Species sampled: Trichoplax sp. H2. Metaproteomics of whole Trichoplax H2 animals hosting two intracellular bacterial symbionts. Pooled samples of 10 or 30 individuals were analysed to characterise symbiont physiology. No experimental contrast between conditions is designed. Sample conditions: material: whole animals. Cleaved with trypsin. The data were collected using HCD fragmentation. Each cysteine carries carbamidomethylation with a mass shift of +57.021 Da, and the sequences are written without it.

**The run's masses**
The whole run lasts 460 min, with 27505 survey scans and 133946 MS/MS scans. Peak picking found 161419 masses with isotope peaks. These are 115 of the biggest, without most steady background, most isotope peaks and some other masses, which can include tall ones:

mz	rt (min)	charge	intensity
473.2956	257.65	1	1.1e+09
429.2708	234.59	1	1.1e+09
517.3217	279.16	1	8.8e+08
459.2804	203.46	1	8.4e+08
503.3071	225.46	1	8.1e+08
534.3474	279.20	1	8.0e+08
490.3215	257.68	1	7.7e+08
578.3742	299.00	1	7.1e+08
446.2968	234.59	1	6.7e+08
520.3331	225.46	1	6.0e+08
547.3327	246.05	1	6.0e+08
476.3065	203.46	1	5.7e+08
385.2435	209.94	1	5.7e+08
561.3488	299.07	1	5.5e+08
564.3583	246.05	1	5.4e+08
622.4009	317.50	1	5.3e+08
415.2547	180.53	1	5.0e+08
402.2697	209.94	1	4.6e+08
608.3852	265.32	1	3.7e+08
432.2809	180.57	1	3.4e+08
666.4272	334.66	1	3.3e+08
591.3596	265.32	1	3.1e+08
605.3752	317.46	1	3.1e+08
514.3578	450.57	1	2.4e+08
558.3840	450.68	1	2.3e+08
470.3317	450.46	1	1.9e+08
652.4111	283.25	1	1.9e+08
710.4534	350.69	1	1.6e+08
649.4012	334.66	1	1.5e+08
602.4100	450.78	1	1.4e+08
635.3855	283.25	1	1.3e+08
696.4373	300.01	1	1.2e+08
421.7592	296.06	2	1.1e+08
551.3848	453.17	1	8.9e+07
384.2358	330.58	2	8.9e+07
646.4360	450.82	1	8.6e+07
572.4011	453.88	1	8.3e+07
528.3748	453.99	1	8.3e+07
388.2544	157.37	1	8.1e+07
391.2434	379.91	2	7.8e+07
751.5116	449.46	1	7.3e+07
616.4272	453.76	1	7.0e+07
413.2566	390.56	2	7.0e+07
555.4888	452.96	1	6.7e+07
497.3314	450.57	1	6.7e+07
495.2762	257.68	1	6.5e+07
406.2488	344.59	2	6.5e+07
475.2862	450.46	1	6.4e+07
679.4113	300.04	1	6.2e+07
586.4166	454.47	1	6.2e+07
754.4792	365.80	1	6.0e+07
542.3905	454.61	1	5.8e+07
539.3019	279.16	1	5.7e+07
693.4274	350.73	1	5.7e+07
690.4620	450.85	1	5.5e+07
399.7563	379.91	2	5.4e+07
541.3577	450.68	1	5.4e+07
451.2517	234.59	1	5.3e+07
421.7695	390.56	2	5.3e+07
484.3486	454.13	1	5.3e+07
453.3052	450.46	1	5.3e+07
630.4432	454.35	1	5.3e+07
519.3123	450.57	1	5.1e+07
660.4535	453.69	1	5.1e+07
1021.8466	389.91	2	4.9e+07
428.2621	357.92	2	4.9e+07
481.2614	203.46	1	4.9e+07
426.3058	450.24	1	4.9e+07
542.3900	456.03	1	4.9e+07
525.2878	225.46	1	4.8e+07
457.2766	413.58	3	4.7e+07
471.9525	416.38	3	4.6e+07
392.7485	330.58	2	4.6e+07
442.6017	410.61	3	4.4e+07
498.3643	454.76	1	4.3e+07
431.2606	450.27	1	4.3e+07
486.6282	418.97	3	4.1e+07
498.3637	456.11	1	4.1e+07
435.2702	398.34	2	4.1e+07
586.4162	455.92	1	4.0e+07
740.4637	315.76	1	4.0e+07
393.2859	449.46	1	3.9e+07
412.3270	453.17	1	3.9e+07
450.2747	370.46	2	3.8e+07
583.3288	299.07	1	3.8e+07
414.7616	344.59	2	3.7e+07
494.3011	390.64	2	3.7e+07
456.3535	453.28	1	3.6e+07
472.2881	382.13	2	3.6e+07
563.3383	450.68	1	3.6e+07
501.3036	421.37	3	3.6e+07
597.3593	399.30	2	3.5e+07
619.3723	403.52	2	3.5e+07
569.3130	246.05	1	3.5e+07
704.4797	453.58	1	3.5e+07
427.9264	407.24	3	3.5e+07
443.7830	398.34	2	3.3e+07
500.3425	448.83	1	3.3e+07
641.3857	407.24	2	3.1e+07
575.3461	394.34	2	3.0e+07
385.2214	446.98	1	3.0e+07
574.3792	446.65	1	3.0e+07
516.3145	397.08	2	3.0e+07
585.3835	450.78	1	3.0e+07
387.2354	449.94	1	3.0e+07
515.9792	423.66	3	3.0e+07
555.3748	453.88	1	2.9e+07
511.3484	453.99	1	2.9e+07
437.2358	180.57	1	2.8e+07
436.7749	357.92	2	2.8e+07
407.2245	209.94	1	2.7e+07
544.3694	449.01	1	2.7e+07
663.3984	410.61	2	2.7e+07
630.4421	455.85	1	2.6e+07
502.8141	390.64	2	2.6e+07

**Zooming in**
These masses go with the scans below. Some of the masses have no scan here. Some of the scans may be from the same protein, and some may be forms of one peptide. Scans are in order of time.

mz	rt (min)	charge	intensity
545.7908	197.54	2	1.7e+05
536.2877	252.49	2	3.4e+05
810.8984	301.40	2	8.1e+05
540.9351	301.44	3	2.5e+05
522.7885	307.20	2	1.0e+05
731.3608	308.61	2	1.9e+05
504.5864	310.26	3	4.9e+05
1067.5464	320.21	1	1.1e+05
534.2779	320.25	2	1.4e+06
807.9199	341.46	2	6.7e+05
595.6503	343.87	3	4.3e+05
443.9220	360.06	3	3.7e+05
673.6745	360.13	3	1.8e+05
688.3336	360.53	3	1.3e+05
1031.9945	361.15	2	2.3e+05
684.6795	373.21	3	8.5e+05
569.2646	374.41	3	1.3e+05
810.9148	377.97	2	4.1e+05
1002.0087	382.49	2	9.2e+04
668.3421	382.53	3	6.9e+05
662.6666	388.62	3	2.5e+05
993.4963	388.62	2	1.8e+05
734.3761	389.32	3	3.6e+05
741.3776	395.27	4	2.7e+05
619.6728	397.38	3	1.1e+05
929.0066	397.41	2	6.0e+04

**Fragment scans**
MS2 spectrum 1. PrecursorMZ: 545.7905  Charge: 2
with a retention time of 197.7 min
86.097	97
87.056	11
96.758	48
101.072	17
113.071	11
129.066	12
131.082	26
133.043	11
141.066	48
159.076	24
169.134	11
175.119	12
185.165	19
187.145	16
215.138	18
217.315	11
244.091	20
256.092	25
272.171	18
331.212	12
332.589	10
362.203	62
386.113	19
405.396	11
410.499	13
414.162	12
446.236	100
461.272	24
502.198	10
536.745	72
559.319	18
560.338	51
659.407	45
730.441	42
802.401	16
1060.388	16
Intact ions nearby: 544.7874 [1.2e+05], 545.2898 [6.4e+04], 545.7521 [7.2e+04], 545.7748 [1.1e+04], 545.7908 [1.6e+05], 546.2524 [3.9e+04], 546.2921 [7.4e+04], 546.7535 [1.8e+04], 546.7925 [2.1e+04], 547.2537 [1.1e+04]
Top hit: GTDSAVVVSQK (prob. 0.99)
From: Proteasome subunit alpha type (TRIADDRAFT_27191, B3S0R2, Trichoplax adhaerens)
What each peak is:
| m/z | ion |
|---|---|
| 101.072 | Imm-Q |
| 131.082 | a2 |
| 141.066 | b2-H2O |
| 159.076 | b2 |
| 256.092 | b3-H2O |
| 362.203 | y3 |
| 414.162 | b5-H2O |
| 461.272 | y4 |
| 560.338 | y5 |
| 659.407 | y6 |
| 730.441 | y7 |

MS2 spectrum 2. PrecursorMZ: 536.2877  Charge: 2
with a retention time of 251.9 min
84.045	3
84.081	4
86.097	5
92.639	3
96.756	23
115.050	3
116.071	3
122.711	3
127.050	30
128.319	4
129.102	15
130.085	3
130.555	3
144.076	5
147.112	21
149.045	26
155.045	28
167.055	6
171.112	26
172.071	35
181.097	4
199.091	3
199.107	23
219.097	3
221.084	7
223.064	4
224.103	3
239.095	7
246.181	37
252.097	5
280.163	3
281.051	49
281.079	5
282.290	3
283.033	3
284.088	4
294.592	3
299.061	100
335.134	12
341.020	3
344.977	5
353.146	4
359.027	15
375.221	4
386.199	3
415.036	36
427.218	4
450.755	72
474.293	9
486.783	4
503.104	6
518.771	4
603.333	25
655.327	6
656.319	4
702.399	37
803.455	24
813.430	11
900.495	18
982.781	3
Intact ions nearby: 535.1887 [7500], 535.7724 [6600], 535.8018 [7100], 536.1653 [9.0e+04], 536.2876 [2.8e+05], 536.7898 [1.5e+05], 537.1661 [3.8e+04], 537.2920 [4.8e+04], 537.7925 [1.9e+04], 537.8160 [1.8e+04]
Top hit: GNPTVEVEVK (prob. 0.99)
From: Enolase (TRIADDRAFT_37880, B3RZY5, Trichoplax adhaerens)
What each peak is:
| m/z | ion |
|---|---|
| 84.045 | Imm-E-H2O |
| 84.081 | Imm-K-NH3 |
| 129.102 | y1-H2O |
| 130.085 | y1-NH3 |
| 144.076 | a2 |
| 147.112 | y1 |
| 155.045 | b2-NH3 |
| 172.071 | b2 |
| 246.181 | y2 |
| 252.097 | b3-NH3 |
| 353.146 | b4-NH3 |
| 375.221 | y3 |
| 427.218 | internal-PTVE |
| 450.755 | y8²⁺ |
| 474.293 | y4 |
| 603.333 | y5 |
| 655.327 | internal-PTVEVE |
| 702.399 | y6 |
| 803.455 | y7 |
| 900.495 | y8 |

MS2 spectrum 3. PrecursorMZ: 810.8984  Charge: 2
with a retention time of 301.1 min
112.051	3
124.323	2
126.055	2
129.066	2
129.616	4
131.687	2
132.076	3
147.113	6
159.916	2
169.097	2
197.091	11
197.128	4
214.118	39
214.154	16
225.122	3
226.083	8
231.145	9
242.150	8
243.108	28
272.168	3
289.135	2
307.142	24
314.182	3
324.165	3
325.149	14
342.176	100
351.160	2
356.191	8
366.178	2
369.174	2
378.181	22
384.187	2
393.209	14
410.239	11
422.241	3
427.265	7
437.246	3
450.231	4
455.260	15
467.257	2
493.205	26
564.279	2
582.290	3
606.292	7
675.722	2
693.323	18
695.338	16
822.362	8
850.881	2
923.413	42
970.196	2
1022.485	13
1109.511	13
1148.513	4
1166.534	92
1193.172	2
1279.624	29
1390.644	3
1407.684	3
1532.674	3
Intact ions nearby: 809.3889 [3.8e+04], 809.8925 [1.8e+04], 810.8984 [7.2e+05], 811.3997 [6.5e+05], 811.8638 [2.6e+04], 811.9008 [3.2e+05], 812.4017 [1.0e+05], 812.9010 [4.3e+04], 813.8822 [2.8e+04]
Top hit: VNQIGSVTESIDACK (prob. 0.99)
From: Enolase (TRIADDRAFT_37880, B3RZY5, Trichoplax adhaerens)
What each peak is:
| m/z | ion |
|---|---|
| 147.113 | y1 |
| 197.091 | b2-NH3 |
| 214.118 | b2 |
| 214.154 | internal-QI-CO |
| 242.150 | internal-QI |
| 243.108 | internal-NQ |
| 307.142 | y2 |
| 314.182 | a3 |
| 324.165 | b3-H2O |
| 325.149 | b3-NH3 |
| 342.176 | b3 |
| 356.191 | internal-NQI |
| 378.181 | y3 |
| 427.265 | a4 |
| 437.246 | b4-H2O |
| 455.260 | b4 |
| 493.205 | y4 |
| 582.290 | b6-NH3 |
| 606.292 | y5 |
| 693.323 | y6 |
| 695.338 | y13-H2O²⁺ |
| 822.362 | y7 |
| 923.413 | y8 |
| 1022.485 | y9 |
| 1109.511 | y10 |
| 1148.513 | y11-H2O |
| 1166.534 | y11 |
| 1279.624 | y12 |
| 1390.644 | y13-NH3 |
| 1407.684 | y13 |

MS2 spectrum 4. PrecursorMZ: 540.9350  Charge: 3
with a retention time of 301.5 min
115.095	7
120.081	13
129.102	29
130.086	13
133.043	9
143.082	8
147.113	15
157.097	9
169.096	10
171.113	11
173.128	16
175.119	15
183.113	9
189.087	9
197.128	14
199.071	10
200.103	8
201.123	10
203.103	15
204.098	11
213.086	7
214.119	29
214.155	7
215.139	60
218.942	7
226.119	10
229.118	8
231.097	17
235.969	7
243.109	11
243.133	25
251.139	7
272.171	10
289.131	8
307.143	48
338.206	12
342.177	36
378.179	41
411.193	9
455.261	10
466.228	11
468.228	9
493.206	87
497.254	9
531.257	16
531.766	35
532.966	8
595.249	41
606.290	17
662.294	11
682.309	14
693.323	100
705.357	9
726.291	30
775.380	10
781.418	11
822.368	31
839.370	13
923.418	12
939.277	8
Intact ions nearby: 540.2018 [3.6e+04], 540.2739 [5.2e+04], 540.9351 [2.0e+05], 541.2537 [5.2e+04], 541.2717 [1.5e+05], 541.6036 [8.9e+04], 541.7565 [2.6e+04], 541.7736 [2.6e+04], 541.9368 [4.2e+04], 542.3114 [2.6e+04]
The same neutral mass as scan 3, at another charge and at about the same time. Shared peaks include scan 3's y1, y2, y3, y4, y5, y6, y7 and y8.
Top hit: VNQIGSVTESIDACK (prob. 0.99)
From: Enolase (TRIADDRAFT_37880, B3RZY5, Trichoplax adhaerens)
What each peak is:
| m/z | ion |
|---|---|
| 129.102 | y1-H2O |
| 130.086 | y1-NH3 |
| 133.043 | Imm-C(cam) |
| 147.113 | y1 |
| 171.113 | internal-IG |
| 173.128 | internal-VT-CO |
| 183.113 | internal-VT-H2O |
| 201.123 | internal-VT |
| 203.103 | internal-TE-CO |
| 213.086 | internal-TE-H2O |
| 214.119 | b2 |
| 229.118 | internal-ID |
| 231.097 | internal-TE |
| 243.109 | internal-NQ |
| 289.131 | y2-H2O |
| 307.143 | y2 |
| 342.177 | b3 |
| 378.179 | y3 |
| 455.261 | b4 |
| 493.206 | y4 |
| 606.290 | y5 |
| 693.323 | y6 |
| 781.418 | b8-H2O |
| 822.368 | y7 |
| 923.418 | y8 |

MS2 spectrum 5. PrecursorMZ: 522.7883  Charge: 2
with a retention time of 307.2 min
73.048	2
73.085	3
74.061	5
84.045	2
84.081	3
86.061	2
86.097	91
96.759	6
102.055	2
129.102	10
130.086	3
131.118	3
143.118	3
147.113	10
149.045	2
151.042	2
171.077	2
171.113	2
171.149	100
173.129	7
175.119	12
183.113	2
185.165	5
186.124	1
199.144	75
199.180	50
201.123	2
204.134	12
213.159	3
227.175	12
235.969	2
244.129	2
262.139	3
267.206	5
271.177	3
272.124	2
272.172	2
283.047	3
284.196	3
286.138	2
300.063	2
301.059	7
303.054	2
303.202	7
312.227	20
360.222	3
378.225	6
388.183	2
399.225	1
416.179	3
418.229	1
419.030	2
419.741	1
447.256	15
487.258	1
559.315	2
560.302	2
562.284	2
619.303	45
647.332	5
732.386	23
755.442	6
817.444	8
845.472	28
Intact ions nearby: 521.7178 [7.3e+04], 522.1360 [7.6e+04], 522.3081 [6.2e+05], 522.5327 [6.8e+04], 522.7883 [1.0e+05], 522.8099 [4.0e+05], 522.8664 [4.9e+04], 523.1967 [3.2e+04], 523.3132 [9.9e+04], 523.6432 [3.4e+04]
Top hit: VVNDNLSVGK (prob. 0.65); else another sequence or form (prob. 0.35)
From: SAP domain-containing protein (TRIADDRAFT_51922, B3RL89, Trichoplax adhaerens), if the peptide is right
What each peak is:
| m/z | ion |
|---|---|
| 84.081 | Imm-K-NH3 |
| 86.097 | Imm-L/I |
| 129.102 | y1-H2O |
| 130.086 | y1-NH3 |
| 147.113 | y1 |
| 171.149 | a2 |
| 173.129 | internal-LS-CO |
| 183.113 | internal-LS-H2O |
| 186.124 | y2-H2O |
| 199.144 | b2 |
| 201.123 | internal-LS |
| 204.134 | y2 |
| 244.129 | internal-SVG |
| 303.202 | y3 |
| 732.386 | y7 |
Likely interfering peptide: VVLIGDSGVGK [z=2] - b3 312.227, y4 360.222, y5 447.256, y6 562.284, y7 619.303, y9 845.472

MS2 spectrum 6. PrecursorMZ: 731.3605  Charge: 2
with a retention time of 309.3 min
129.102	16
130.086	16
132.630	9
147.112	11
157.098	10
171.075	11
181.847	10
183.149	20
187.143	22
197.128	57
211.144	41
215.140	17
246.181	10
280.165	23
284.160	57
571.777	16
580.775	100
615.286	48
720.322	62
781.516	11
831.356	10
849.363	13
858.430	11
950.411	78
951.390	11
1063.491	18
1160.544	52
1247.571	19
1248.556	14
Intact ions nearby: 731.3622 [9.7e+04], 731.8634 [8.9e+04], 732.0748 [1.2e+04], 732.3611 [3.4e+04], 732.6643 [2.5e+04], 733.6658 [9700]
Top hit: ITSPLTEPESMEK (prob. 0.99)
From: Proteasome subunit alpha type (TRIADDRAFT_19919, B3RIP1, Trichoplax adhaerens)
What each peak is:
| m/z | ion |
|---|---|
| 129.102 | y1-H2O |
| 130.086 | y1-NH3 |
| 147.112 | y1 |
| 183.149 | internal-PL-CO |
| 187.143 | a2 |
| 197.128 | b2-H2O |
| 211.144 | internal-PL |
| 215.140 | b2 |
| 284.160 | b3-H2O |
| 571.777 | y10-H2O²⁺ |
| 580.775 | y10²⁺ |
| 615.286 | y11-H2O²⁺ |
| 720.322 | y6 |
| 831.356 | y7-H2O |
| 849.363 | y7 |
| 950.411 | y8 |
| 1063.491 | y9 |
| 1160.544 | y10 |
| 1247.571 | y11 |

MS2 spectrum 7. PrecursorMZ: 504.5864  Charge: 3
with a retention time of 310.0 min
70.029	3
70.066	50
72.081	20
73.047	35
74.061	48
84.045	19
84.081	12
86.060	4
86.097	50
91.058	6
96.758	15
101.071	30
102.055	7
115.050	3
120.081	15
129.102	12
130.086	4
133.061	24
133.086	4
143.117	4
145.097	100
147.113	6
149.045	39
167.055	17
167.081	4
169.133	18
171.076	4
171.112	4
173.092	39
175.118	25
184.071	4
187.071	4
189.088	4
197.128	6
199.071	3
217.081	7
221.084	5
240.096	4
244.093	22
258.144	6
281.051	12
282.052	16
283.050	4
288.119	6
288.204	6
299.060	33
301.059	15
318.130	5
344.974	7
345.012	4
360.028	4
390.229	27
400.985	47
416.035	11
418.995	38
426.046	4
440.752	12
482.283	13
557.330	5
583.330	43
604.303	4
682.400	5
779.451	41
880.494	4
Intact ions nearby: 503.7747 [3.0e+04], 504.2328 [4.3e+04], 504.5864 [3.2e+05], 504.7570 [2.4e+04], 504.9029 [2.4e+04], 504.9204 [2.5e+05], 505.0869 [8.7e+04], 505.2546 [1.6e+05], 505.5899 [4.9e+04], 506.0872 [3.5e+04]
Top hit: TADQSETPVTGHIR (prob. 0.99)
From: Coatomer subunit beta (TRIADDRAFT_22765, B3RRM9, Trichoplax adhaerens)
What each peak is:
| m/z | ion |
|---|---|
| 70.066 | Imm-P |
| 72.081 | Imm-V |
| 74.061 | a1 |
| 84.045 | Imm-E-H2O |
| 86.097 | Imm-L/I |
| 101.071 | Imm-Q |
| 102.055 | Imm-E |
| 145.097 | a2 |
| 169.133 | internal-PV-CO |
| 173.092 | b2 |
| 175.118 | y1 |
| 187.071 | internal-AD |
| 189.088 | internal-SE-CO |
| 197.128 | internal-PV |
| 199.071 | internal-SE-H2O |
| 217.081 | internal-SE |
| 244.093 | internal-DQ |
| 258.144 | internal-VTG |
| 288.119 | b3 |
| 288.204 | y2 |
| 318.130 | internal-SET |
| 390.229 | y7²⁺ |
| 440.752 | y8²⁺ |
| 482.283 | y4 |
| 583.330 | y5 |
| 604.303 | y11-NH3²⁺ |
| 682.400 | y6 |
| 779.451 | y7 |
| 880.494 | y8 |

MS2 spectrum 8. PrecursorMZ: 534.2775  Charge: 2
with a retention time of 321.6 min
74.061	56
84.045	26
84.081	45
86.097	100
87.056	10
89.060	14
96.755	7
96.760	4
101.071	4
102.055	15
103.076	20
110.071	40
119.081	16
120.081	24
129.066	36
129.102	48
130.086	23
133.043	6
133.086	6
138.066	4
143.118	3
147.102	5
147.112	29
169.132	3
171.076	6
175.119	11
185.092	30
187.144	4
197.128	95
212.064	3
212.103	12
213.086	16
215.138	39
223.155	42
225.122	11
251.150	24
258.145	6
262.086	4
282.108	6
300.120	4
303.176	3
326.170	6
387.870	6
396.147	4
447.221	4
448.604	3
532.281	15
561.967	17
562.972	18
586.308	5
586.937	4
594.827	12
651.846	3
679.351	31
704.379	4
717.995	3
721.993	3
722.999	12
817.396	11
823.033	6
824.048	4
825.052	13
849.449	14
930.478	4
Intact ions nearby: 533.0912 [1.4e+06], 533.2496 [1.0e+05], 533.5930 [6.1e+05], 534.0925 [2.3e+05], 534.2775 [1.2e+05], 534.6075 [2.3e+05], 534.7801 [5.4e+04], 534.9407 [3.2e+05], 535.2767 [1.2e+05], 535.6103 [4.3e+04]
Top hit: HIADLAGNEK (prob. 0.90)
From: Enolase (TRIADDRAFT_37880, B3RZY5, Trichoplax adhaerens)
What each peak is:
| m/z | ion |
|---|---|
| 84.045 | Imm-E-H2O |
| 84.081 | Imm-K-NH3 |
| 86.097 | Imm-L/I |
| 87.056 | Imm-N |
| 102.055 | Imm-E |
| 110.071 | Imm-H |
| 129.102 | y1-H2O |
| 130.086 | y1-NH3 |
| 147.112 | y1 |
| 223.155 | a2 |
| 251.150 | b2 |
| 258.145 | y2-H2O |
| 447.221 | y4 |
| 532.281 | b5-H2O |
| 817.396 | y8 |
| 930.478 | y9 |

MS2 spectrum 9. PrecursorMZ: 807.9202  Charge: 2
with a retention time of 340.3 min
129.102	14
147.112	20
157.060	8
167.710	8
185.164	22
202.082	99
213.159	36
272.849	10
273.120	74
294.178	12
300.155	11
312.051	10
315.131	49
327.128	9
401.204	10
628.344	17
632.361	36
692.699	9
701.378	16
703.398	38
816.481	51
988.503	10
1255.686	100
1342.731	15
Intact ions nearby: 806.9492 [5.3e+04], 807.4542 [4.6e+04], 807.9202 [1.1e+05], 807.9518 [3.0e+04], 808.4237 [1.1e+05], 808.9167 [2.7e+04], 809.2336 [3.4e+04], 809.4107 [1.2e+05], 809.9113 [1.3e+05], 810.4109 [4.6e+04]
Top hit: SNASPDNLLAGSELVK (prob. 0.90)
From: Enolase (TRIADDRAFT_37880, B3RZY5, Trichoplax adhaerens)
What each peak is:
| m/z | ion |
|---|---|
| 129.102 | y1-H2O |
| 147.112 | y1 |
| 185.164 | internal-LV-CO |
| 202.082 | b2 |
| 213.159 | internal-LV |
| 273.120 | b3 |
| 327.128 | internal-PDN |
| 628.344 | y12²⁺ |
| 632.361 | y6 |
| 703.398 | y7 |
| 816.481 | y8 |
| 1255.686 | y12 |
| 1342.731 | y13 |

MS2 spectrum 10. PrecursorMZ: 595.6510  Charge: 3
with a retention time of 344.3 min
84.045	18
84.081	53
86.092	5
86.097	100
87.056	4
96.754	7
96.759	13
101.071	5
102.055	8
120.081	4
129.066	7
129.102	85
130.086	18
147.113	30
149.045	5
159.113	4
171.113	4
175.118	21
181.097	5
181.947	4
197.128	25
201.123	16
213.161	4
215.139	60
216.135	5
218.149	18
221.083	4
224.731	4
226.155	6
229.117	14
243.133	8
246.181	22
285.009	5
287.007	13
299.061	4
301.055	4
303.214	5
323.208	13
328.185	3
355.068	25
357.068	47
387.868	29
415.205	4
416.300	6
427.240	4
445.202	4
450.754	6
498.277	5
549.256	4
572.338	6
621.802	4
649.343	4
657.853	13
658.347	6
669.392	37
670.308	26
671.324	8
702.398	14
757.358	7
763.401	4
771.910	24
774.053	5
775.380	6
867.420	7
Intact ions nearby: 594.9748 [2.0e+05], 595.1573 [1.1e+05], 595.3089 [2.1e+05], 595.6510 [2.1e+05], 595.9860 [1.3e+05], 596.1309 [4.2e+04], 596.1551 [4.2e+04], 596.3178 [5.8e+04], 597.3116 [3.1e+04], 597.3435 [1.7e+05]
Compared with scan 2, the neutral mass is about 713.37 Da heavier. Shared peaks include that scan's y1, y2, y6 and y8²⁺.
Top hit: EILDSRGNPTVEVEVK (prob. 0.80); else another sequence or form (prob. 0.20)
From: Enolase (TRIADDRAFT_37880, B3RZY5, Trichoplax adhaerens), if the peptide is right
What each peak is:
| m/z | ion |
|---|---|
| 84.045 | Imm-E-H2O |
| 84.081 | Imm-K-NH3 |
| 86.097 | Imm-L/I |
| 87.056 | Imm-N |
| 102.055 | a1 |
| 129.102 | y1-H2O |
| 130.086 | y1-NH3 |
| 147.113 | y1 |
| 215.139 | a2 |
| 243.133 | b2 |
| 246.181 | y2 |
| 328.185 | internal-VEV |
| 415.205 | internal-SRGN |
| 450.754 | y8²⁺ |
| 649.343 | y12-NH3²⁺ |
| 657.853 | y12²⁺ |
| 702.398 | y6 |
| 763.401 | y14-NH3²⁺ |
| 771.910 | y14²⁺ |

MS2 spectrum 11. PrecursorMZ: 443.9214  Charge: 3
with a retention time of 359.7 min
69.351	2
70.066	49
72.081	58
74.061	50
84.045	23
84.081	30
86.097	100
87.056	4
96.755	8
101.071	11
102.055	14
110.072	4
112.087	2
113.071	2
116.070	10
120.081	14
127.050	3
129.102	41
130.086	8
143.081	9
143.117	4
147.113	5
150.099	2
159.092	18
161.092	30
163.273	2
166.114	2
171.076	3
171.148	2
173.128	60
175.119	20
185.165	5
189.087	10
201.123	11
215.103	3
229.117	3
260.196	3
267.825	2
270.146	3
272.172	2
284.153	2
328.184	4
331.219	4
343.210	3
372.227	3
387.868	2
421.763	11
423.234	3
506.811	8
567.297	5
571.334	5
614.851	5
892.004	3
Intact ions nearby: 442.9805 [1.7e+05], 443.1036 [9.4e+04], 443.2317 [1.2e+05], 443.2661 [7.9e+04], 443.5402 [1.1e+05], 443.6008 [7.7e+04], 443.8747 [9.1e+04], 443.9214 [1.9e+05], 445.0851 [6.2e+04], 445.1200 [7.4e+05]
Top hit: TSEGIVLAVERR (prob. 0.99)
From: Proteasome subunit alpha type (TRIADDRAFT_19919, B3RIP1, Trichoplax adhaerens)
What each peak is:
| m/z | ion |
|---|---|
| 72.081 | Imm-V |
| 74.061 | a1 |
| 84.045 | Imm-E-H2O |
| 86.097 | Imm-L/I |
| 102.055 | Imm-E |
| 112.087 | Imm-R-NH3 |
| 161.092 | a2 |
| 166.114 | y2²⁺ |
| 171.076 | b2-H2O |
| 175.119 | y1 |
| 189.087 | b2 |
| 201.123 | internal-VE-CO |
| 229.117 | internal-VE |
| 331.219 | y2 |
| 372.227 | y6²⁺ |
| 421.763 | y7²⁺ |
| 506.811 | y9²⁺ |
| 571.334 | y10²⁺ |
| 614.851 | y11²⁺ |

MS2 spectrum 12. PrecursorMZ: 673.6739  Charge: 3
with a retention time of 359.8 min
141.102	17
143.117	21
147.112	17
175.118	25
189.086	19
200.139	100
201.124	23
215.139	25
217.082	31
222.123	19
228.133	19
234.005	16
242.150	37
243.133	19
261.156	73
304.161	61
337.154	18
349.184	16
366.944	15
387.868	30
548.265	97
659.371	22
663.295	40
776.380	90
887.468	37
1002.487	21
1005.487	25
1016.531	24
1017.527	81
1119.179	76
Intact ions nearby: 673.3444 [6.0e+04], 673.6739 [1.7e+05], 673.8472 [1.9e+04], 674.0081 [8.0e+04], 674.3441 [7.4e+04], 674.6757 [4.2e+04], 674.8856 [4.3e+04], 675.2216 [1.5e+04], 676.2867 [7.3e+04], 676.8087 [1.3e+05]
Top hit: QKELDQLM[+15.9949]LQLDGTENK (prob. 0.90)
From: Enolase (TRIADDRAFT_37880, B3RZY5, Trichoplax adhaerens)
What each peak is:
| m/z | ion |
|---|---|
| 147.112 | y1 |
| 261.156 | y2 |
| 548.265 | y5 |
| 663.295 | y6 |
| 776.380 | y7 |
| 1002.487 | b8 |
| 1017.527 | y9 |

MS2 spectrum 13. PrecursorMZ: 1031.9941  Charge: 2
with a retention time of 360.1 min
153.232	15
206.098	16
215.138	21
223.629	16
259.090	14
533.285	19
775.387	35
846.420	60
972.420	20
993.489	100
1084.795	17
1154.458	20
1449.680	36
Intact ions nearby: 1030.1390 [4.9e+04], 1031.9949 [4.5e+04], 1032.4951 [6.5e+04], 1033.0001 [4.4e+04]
Top hit: IEEELGDNAVFAGANFRNP (prob. 0.90)
From: Enolase (TRIADDRAFT_37880, B3RZY5, Trichoplax adhaerens)
What each peak is:
| m/z | ion |
|---|---|
| 215.138 | a2 |
| 259.090 | internal-EE |
| 533.285 | y4 |
| 775.387 | y7 |
| 846.420 | y8 |
| 993.489 | y9 |
| 1449.680 | y14 |

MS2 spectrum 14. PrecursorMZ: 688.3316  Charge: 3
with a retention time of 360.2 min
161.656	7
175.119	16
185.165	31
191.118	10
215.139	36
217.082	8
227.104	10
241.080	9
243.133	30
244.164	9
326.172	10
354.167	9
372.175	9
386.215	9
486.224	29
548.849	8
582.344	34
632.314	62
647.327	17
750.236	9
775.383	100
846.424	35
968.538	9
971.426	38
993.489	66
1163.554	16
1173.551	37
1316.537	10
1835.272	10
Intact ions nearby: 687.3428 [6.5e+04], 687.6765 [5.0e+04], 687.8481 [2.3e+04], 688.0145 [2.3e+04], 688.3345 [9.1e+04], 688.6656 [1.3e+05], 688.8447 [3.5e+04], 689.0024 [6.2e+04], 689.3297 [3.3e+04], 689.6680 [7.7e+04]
The same neutral mass as scan 13, at another charge and at about the same time. Shared peaks include scan 13's y7, y8 and y9.
Top hit: IEEELGDNAVFAGANFRNP (prob. 0.90)
From: Enolase (TRIADDRAFT_37880, B3RZY5, Trichoplax adhaerens)
What each peak is:
| m/z | ion |
|---|---|
| 215.139 | a2 |
| 243.133 | b2 |
| 354.167 | b3-H2O |
| 372.175 | b3 |
| 386.215 | y3 |
| 647.327 | y5 |
| 775.383 | y7 |
| 846.424 | y8 |
| 971.426 | b9 |
| 993.489 | y9 |

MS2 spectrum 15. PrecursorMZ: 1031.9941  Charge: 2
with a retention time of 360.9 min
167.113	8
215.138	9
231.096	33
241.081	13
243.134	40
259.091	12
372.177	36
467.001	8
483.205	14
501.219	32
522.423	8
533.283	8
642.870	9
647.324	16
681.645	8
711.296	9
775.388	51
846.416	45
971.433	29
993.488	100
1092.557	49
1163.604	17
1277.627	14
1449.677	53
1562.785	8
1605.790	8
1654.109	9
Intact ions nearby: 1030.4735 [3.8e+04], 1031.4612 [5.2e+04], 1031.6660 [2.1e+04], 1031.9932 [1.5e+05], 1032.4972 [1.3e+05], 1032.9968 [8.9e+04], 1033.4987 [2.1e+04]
Same precursor as scan 13. Recurring here: scan 13's y4, y7, y8, y9 and y14.
Top hit: IEEELGDNAVFAGANFRNP (prob. 0.99)
From: Enolase (TRIADDRAFT_37880, B3RZY5, Trichoplax adhaerens)
What each peak is:
| m/z | ion |
|---|---|
| 215.138 | a2 |
| 231.096 | internal-EE-CO |
| 241.081 | internal-EE-H2O |
| 243.134 | b2 |
| 259.091 | internal-EE |
| 372.177 | b3 |
| 483.205 | b4-H2O |
| 501.219 | b4 |
| 533.283 | y4 |
| 647.324 | y5 |
| 775.388 | y7 |
| 846.416 | y8 |
| 971.433 | b9 |
| 993.488 | y9 |
| 1092.557 | y10 |
| 1163.604 | y11 |
| 1277.627 | y12 |
| 1449.677 | y14 |
| 1562.785 | y15 |

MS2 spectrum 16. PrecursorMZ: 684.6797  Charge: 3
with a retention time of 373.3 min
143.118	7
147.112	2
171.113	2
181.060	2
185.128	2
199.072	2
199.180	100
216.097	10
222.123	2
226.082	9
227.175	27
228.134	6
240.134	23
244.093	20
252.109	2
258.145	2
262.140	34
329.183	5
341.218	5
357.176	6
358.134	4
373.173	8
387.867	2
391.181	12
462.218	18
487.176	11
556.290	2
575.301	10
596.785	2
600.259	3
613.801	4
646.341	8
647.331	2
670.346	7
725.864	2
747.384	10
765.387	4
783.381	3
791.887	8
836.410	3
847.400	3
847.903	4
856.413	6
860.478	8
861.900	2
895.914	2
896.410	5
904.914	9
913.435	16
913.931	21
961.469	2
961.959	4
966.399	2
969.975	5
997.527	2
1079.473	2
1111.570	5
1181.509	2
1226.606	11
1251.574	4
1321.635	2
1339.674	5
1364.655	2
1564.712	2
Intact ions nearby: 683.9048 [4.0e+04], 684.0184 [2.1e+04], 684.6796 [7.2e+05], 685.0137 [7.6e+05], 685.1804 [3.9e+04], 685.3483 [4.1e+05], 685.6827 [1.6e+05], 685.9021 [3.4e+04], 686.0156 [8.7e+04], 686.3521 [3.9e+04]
Top hit: ILNENEIDNHLTALAEKD (prob. 0.99)
From: Proteasome subunit alpha type (TRIADDRAFT_27191, B3S0R2, Trichoplax adhaerens)
What each peak is:
| m/z | ion |
|---|---|
| 185.128 | internal-AL |
| 199.180 | a2 |
| 216.097 | internal-NE-CO |
| 226.082 | internal-NE-H2O |
| 227.175 | b2 |
| 228.134 | internal-LN |
| 240.134 | internal-EK-H2O |
| 244.093 | internal-NE |
| 252.109 | internal-NH |
| 258.145 | internal-EK |
| 262.140 | y2 |
| 329.183 | internal-AEK |
| 341.218 | b3 |
| 357.176 | internal-LNE |
| 358.134 | internal-NEN |
| 373.173 | y3-H2O |
| 391.181 | y3 |
| 462.218 | y4 |
| 487.176 | internal-NENE |
| 556.290 | y10²⁺ |
| 575.301 | y5 |
| 596.785 | b10²⁺ |
| 613.801 | y11²⁺ |
| 646.341 | y6 |
| 670.346 | y12²⁺ |
| 725.864 | y13-H2O²⁺ |
| 747.384 | y7 |
| 783.381 | y14-NH3²⁺ |
| 791.887 | y14²⁺ |
| 847.400 | y15-H2O²⁺ |
| 847.903 | y15-NH3²⁺ |
| 856.413 | y15²⁺ |
| 860.478 | y8 |
| 904.914 | y16-NH3²⁺ |
| 913.435 | y16²⁺ |
| 913.931 | y16²⁺+i |
| 961.469 | y17-NH3²⁺ |
| 969.975 | y17²⁺ |
| 997.527 | y9 |
| 1111.570 | y10 |
| 1226.606 | y11 |
| 1339.674 | y12 |

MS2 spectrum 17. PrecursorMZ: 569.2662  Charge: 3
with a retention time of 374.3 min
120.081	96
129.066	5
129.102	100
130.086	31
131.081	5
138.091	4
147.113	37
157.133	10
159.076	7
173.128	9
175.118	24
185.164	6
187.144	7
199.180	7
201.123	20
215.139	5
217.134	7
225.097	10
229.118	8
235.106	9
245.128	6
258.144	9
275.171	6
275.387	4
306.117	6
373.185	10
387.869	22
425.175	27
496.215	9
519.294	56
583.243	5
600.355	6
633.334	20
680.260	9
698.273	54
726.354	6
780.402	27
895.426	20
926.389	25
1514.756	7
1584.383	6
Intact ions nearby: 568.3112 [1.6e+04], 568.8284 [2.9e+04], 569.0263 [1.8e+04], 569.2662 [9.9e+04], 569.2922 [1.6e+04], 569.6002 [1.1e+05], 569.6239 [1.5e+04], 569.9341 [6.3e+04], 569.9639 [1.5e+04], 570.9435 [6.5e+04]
Top hit: HSEAASDLDFNPFQK (prob. 0.99)
From: Sec16 Sec23-binding domain-containing protein (TRIADDRAFT_64202, B3S631, Trichoplax adhaerens)
What each peak is:
| m/z | ion |
|---|---|
| 120.081 | Imm-F |
| 129.102 | y1-H2O |
| 130.086 | y1-NH3 |
| 131.081 | internal-AS-CO |
| 138.091 | y2²⁺ |
| 147.113 | y1 |
| 159.076 | internal-AS |
| 201.123 | internal-DL-CO |
| 217.134 | internal-PF-CO |
| 225.097 | b2 |
| 229.118 | internal-DL |
| 245.128 | internal-PF |
| 258.144 | y2-NH3 |
| 275.171 | y2 |
| 373.185 | internal-PFQ |
| 425.175 | b4 |
| 496.215 | b5 |
| 519.294 | y4 |
| 583.243 | b6 |
| 633.334 | y5 |
| 680.260 | b7-H2O |
| 698.273 | b7 |
| 780.402 | y6 |
| 895.426 | y7 |
| 926.389 | b9 |

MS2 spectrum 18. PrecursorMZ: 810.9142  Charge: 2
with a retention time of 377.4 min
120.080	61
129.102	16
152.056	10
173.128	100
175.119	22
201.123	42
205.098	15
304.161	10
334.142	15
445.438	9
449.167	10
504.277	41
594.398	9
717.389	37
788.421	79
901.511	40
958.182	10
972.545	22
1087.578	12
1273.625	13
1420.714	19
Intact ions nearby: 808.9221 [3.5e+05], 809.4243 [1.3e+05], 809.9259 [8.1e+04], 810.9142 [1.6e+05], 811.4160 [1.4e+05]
Top hit: SIFGEDALANVSIER (prob. 0.99)
From: Coatomer subunit beta (TRIADDRAFT_22765, B3RRM9, Trichoplax adhaerens)
What each peak is:
| m/z | ion |
|---|---|
| 120.080 | Imm-F |
| 173.128 | a2 |
| 175.119 | y1 |
| 201.123 | b2 |
| 205.098 | internal-FG |
| 304.161 | y2 |
| 334.142 | internal-FGE |
| 449.167 | internal-FGED |
| 504.277 | y4 |
| 717.389 | y6 |
| 788.421 | y7 |
| 901.511 | y8 |
| 972.545 | y9 |
| 1087.578 | y10 |
| 1273.625 | y12 |
| 1420.714 | y13 |

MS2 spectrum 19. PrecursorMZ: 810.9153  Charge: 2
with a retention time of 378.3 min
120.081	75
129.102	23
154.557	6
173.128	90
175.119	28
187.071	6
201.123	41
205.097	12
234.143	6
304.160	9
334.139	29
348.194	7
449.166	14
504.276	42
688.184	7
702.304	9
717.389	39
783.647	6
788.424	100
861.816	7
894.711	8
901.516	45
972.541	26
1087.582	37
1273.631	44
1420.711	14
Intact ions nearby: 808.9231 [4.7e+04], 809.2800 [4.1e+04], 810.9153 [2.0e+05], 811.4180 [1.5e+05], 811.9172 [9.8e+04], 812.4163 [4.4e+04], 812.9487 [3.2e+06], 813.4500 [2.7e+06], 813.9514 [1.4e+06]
The same precursor as scan 18. Shared peaks include that scan's y4, y6, y7, y8, y9, y10, y12 and y13.
Top hit: SIFGEDALANVSIER (prob. 0.99)
From: Coatomer subunit beta (TRIADDRAFT_22765, B3RRM9, Trichoplax adhaerens)
What each peak is:
| m/z | ion |
|---|---|
| 120.081 | Imm-F |
| 173.128 | a2 |
| 175.119 | y1 |
| 187.071 | internal-GE |
| 201.123 | b2 |
| 205.097 | internal-FG |
| 304.160 | y2 |
| 334.139 | internal-FGE |
| 348.194 | b3 |
| 449.166 | internal-FGED |
| 504.276 | y4 |
| 702.304 | b7-H2O |
| 717.389 | y6 |
| 788.424 | y7 |
| 901.516 | y8 |
| 972.541 | y9 |
| 1087.582 | y10 |
| 1273.631 | y12 |
| 1420.711 | y13 |

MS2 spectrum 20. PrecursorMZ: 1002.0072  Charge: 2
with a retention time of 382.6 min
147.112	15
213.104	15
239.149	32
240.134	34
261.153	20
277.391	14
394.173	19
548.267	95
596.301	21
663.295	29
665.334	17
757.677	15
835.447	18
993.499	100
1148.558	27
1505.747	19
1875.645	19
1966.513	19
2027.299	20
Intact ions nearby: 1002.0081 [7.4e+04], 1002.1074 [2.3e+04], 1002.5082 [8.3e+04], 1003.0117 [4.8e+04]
Against scan 12, the neutral mass is about 16.00 Da lighter. Recurring here: that scan's y1, y2, y5 and y6.
Top hit: QKELDQLMLQLDGTENK (prob. 0.90)
From: Enolase (TRIADDRAFT_37880, B3RZY5, Trichoplax adhaerens)
What each peak is:
| m/z | ion |
|---|---|
| 147.112 | y1 |
| 239.149 | b2-H2O |
| 240.134 | b2-NH3 |
| 261.153 | y2 |
| 548.267 | y5 |
| 596.301 | b5-H2O |
| 663.295 | y6 |
| 993.499 | parent-NH3²⁺ |
| 1148.558 | y10 |

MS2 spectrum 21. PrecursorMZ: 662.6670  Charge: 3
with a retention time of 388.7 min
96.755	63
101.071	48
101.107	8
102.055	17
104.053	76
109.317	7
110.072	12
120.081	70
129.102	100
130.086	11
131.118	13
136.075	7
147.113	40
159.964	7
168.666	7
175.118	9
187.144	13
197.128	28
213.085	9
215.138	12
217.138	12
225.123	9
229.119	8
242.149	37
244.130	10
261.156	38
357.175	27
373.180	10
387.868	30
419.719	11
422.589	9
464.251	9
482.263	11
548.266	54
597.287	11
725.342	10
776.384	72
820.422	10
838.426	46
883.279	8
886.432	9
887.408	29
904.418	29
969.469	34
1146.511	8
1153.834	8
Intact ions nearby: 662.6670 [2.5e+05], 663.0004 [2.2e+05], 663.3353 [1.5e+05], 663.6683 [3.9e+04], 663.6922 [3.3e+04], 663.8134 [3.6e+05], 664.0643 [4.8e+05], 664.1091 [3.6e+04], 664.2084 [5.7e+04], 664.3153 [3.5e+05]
Relative to scan 20, the neutral mass is about 17.02 Da lighter. The peaks in common include scan 20's y1, y2 and y5.
Top hit: [-17.0265]-QKELDQLMLQLDGTENK (prob. 0.99)
From: Enolase (TRIADDRAFT_37880, B3RZY5, Trichoplax adhaerens)
What each peak is:
| m/z | ion |
|---|---|
| 101.071 | Imm-Q |
| 101.107 | Imm-K |
| 102.055 | Imm-E |
| 104.053 | Imm-M |
| 129.102 | y1-H2O |
| 130.086 | y1-NH3 |
| 147.113 | y1 |
| 229.119 | internal-LD |
| 242.149 | internal-QL |
| 244.130 | y2-NH3 |
| 261.156 | y2 |
| 357.175 | internal-LDQ |
| 419.719 | b7²⁺ |
| 464.251 | b4-H2O |
| 482.263 | b4 |
| 548.266 | y5 |
| 597.287 | b5 |
| 725.342 | b6 |
| 776.384 | y7 |
| 820.422 | b7-H2O |
| 838.426 | b7 |
| 886.432 | y8-H2O |
| 887.408 | y8-NH3 |
| 969.469 | b8 |

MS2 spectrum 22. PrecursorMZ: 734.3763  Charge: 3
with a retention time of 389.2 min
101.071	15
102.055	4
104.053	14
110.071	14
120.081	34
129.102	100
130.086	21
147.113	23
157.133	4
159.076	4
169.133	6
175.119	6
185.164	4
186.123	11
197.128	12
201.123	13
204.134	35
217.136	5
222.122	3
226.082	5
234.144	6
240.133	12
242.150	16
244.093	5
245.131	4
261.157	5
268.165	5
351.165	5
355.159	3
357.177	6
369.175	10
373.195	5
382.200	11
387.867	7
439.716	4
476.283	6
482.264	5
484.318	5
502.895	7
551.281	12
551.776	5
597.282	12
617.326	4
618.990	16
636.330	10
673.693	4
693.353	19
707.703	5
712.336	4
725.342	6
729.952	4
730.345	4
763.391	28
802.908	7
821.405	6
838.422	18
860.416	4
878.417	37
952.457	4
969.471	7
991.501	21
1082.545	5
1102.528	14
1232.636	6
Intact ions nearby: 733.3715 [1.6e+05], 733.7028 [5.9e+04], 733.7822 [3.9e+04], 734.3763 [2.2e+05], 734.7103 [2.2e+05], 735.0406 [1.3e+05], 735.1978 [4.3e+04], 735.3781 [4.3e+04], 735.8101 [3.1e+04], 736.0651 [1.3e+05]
Relative to scan 21, the neutral mass is about 215.13 Da heavier. The peaks in common include scan 21's b4, b5, b6, b7, b8 and y1. Moved by the same mass: scan 21's y2 to 476.283 (y4 here), y5 to 763.391 (y7 here), y7 to 991.501 (y9 here).
Top hit: [-17.0265]-QKELDQLMLQLDGTENKSK (prob. 0.99)
From: Enolase (TRIADDRAFT_37880, B3RZY5, Trichoplax adhaerens)
What each peak is:
| m/z | ion |
|---|---|
| 101.071 | Imm-Q |
| 102.055 | Imm-E |
| 104.053 | Imm-M |
| 129.102 | y1-H2O |
| 130.086 | y1-NH3 |
| 147.113 | y1 |
| 159.076 | internal-GT |
| 217.136 | internal-LM-CO |
| 222.122 | b2-H2O |
| 234.144 | y2 |
| 240.133 | b2 |
| 242.150 | internal-QL |
| 244.093 | internal-DQ |
| 245.131 | internal-LM |
| 351.165 | b3-H2O |
| 357.177 | internal-LDQ |
| 369.175 | b3 |
| 373.195 | y7-H2O²⁺ |
| 382.200 | y7²⁺ |
| 439.716 | y8²⁺ |
| 476.283 | y4 |
| 482.264 | b4 |
| 551.281 | y10-H2O²⁺ |
| 551.776 | y10-NH3²⁺ |
| 597.282 | b5 |
| 725.342 | b6 |
| 763.391 | y7 |
| 802.908 | y14²⁺ |
| 821.405 | b7-NH3 |
| 838.422 | b7 |
| 860.416 | y15²⁺ |
| 878.417 | y8 |
| 952.457 | b8-NH3 |
| 969.471 | b8 |
| 991.501 | y9 |
| 1082.545 | b9 |
| 1102.528 | y10-NH3 |
| 1232.636 | y11 |

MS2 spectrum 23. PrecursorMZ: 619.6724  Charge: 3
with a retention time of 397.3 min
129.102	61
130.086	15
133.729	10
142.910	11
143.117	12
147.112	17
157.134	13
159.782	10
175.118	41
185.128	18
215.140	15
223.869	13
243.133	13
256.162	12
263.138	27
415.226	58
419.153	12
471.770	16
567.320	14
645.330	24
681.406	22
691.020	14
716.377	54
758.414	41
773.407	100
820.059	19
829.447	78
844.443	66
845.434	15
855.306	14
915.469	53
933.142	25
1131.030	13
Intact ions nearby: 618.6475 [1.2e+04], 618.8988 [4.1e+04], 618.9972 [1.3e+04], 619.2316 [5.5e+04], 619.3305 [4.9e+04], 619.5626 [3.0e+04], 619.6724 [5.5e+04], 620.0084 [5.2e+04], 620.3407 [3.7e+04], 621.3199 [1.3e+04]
Top hit: M[+15.9949]AEAILLAIAAGPETLEK (prob. 0.99)
From: Sec16 Sec23-binding domain-containing protein (TRIADDRAFT_64202, B3S631, Trichoplax adhaerens)
What each peak is:
| m/z | ion |
|---|---|
| 129.102 | y1-H2O |
| 130.086 | y1-NH3 |
| 147.112 | y1 |
| 157.134 | internal-AI-CO |
| 185.128 | internal-AI |
| 215.140 | internal-TL |
| 243.133 | internal-LE |
| 419.153 | b4 |
| 645.330 | b6 |
| 716.377 | y6 |
| 758.414 | b7 |
| 773.407 | y7 |
| 829.447 | b8 |
| 844.443 | y8 |
| 915.469 | y9 |

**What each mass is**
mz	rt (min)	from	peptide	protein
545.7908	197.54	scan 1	GTDSAVVVSQK	Proteasome subunit alpha type (B3S0R2)
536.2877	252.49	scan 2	GNPTVEVEVK	Enolase (B3RZY5)
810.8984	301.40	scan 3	VNQIGSVTESIDACK	Enolase (B3RZY5)
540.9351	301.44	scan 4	VNQIGSVTESIDACK	Enolase (B3RZY5)
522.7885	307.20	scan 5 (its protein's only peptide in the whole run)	VVNDNLSVGK (uncertain)	SAP domain-containing protein (B3RL89), if the peptide is right (rests on one peptide)
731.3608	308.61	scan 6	ITSPLTEPESMEK	Proteasome subunit alpha type (B3RIP1)
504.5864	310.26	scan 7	TADQSETPVTGHIR	Coatomer subunit beta (B3RRM9)
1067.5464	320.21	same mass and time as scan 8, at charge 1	HIADLAGNEK	Enolase (B3RZY5)
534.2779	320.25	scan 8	HIADLAGNEK	Enolase (B3RZY5)
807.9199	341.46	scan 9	SNASPDNLLAGSELVK	Enolase (B3RZY5)
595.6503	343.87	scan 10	EILDSRGNPTVEVEVK (uncertain)	Enolase (B3RZY5), if the peptide is right
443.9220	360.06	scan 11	TSEGIVLAVERR	Proteasome subunit alpha type (B3RIP1)
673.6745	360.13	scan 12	QKELDQLM[+15.9949]LQLDGTENK	Enolase (B3RZY5)
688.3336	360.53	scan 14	IEEELGDNAVFAGANFRNP	Enolase (B3RZY5)
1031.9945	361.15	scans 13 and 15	IEEELGDNAVFAGANFRNP	Enolase (B3RZY5)
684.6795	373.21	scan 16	ILNENEIDNHLTALAEKD	Proteasome subunit alpha type (B3S0R2)
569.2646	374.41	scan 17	HSEAASDLDFNPFQK	Sec16 Sec23-binding domain-containing protein (B3S631)
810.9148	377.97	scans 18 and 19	SIFGEDALANVSIER	Coatomer subunit beta (B3RRM9)
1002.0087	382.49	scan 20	QKELDQLMLQLDGTENK	Enolase (B3RZY5)
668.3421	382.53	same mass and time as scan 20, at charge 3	QKELDQLMLQLDGTENK	Enolase (B3RZY5)
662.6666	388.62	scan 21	[-17.0265]-QKELDQLMLQLDGTENK	Enolase (B3RZY5)
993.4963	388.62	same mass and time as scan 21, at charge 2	[-17.0265]-QKELDQLMLQLDGTENK	Enolase (B3RZY5)
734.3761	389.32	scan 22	[-17.0265]-QKELDQLMLQLDGTENKSK	Enolase (B3RZY5)
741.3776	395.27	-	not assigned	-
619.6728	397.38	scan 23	M[+15.9949]AEAILLAIAAGPETLEK	Sec16 Sec23-binding domain-containing protein (B3S631)
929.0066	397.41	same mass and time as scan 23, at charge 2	M[+15.9949]AEAILLAIAAGPETLEK	Sec16 Sec23-binding domain-containing protein (B3S631)

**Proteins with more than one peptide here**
- Scans 1 and 16: 2 peptides of Proteasome subunit alpha type (TRIADDRAFT_27191, B3S0R2, Trichoplax adhaerens). These scans cover residues 47-57 and 232-249 of its 249 residues.
- Scans 2, 3, 4, 8, 9, 12, 13, 14, 15, 20, 21 and 22: 7 peptides of Enolase (TRIADDRAFT_37880, B3RZY5, Trichoplax adhaerens). These scans cover residues 20-29, 91-109, 137-146, 268-283, 349-363 and 418-436 of its 436 residues. Scan 10 may belong here too.
- Scans 6 and 11: 2 peptides of Proteasome subunit alpha type (TRIADDRAFT_19919, B3RIP1, Trichoplax adhaerens). These scans cover residues 42-66 of its 230 residues.
- Scans 7, 18 and 19: 2 peptides of Coatomer subunit beta (TRIADDRAFT_22765, B3RRM9, Trichoplax adhaerens). These scans cover residues 908-936 of its 960 residues.
- Scans 17 and 23: 2 peptides of Sec16 Sec23-binding domain-containing protein (TRIADDRAFT_64202, B3S631, Trichoplax adhaerens). These scans cover residues 76-90 and 466-483 of its 978 residues.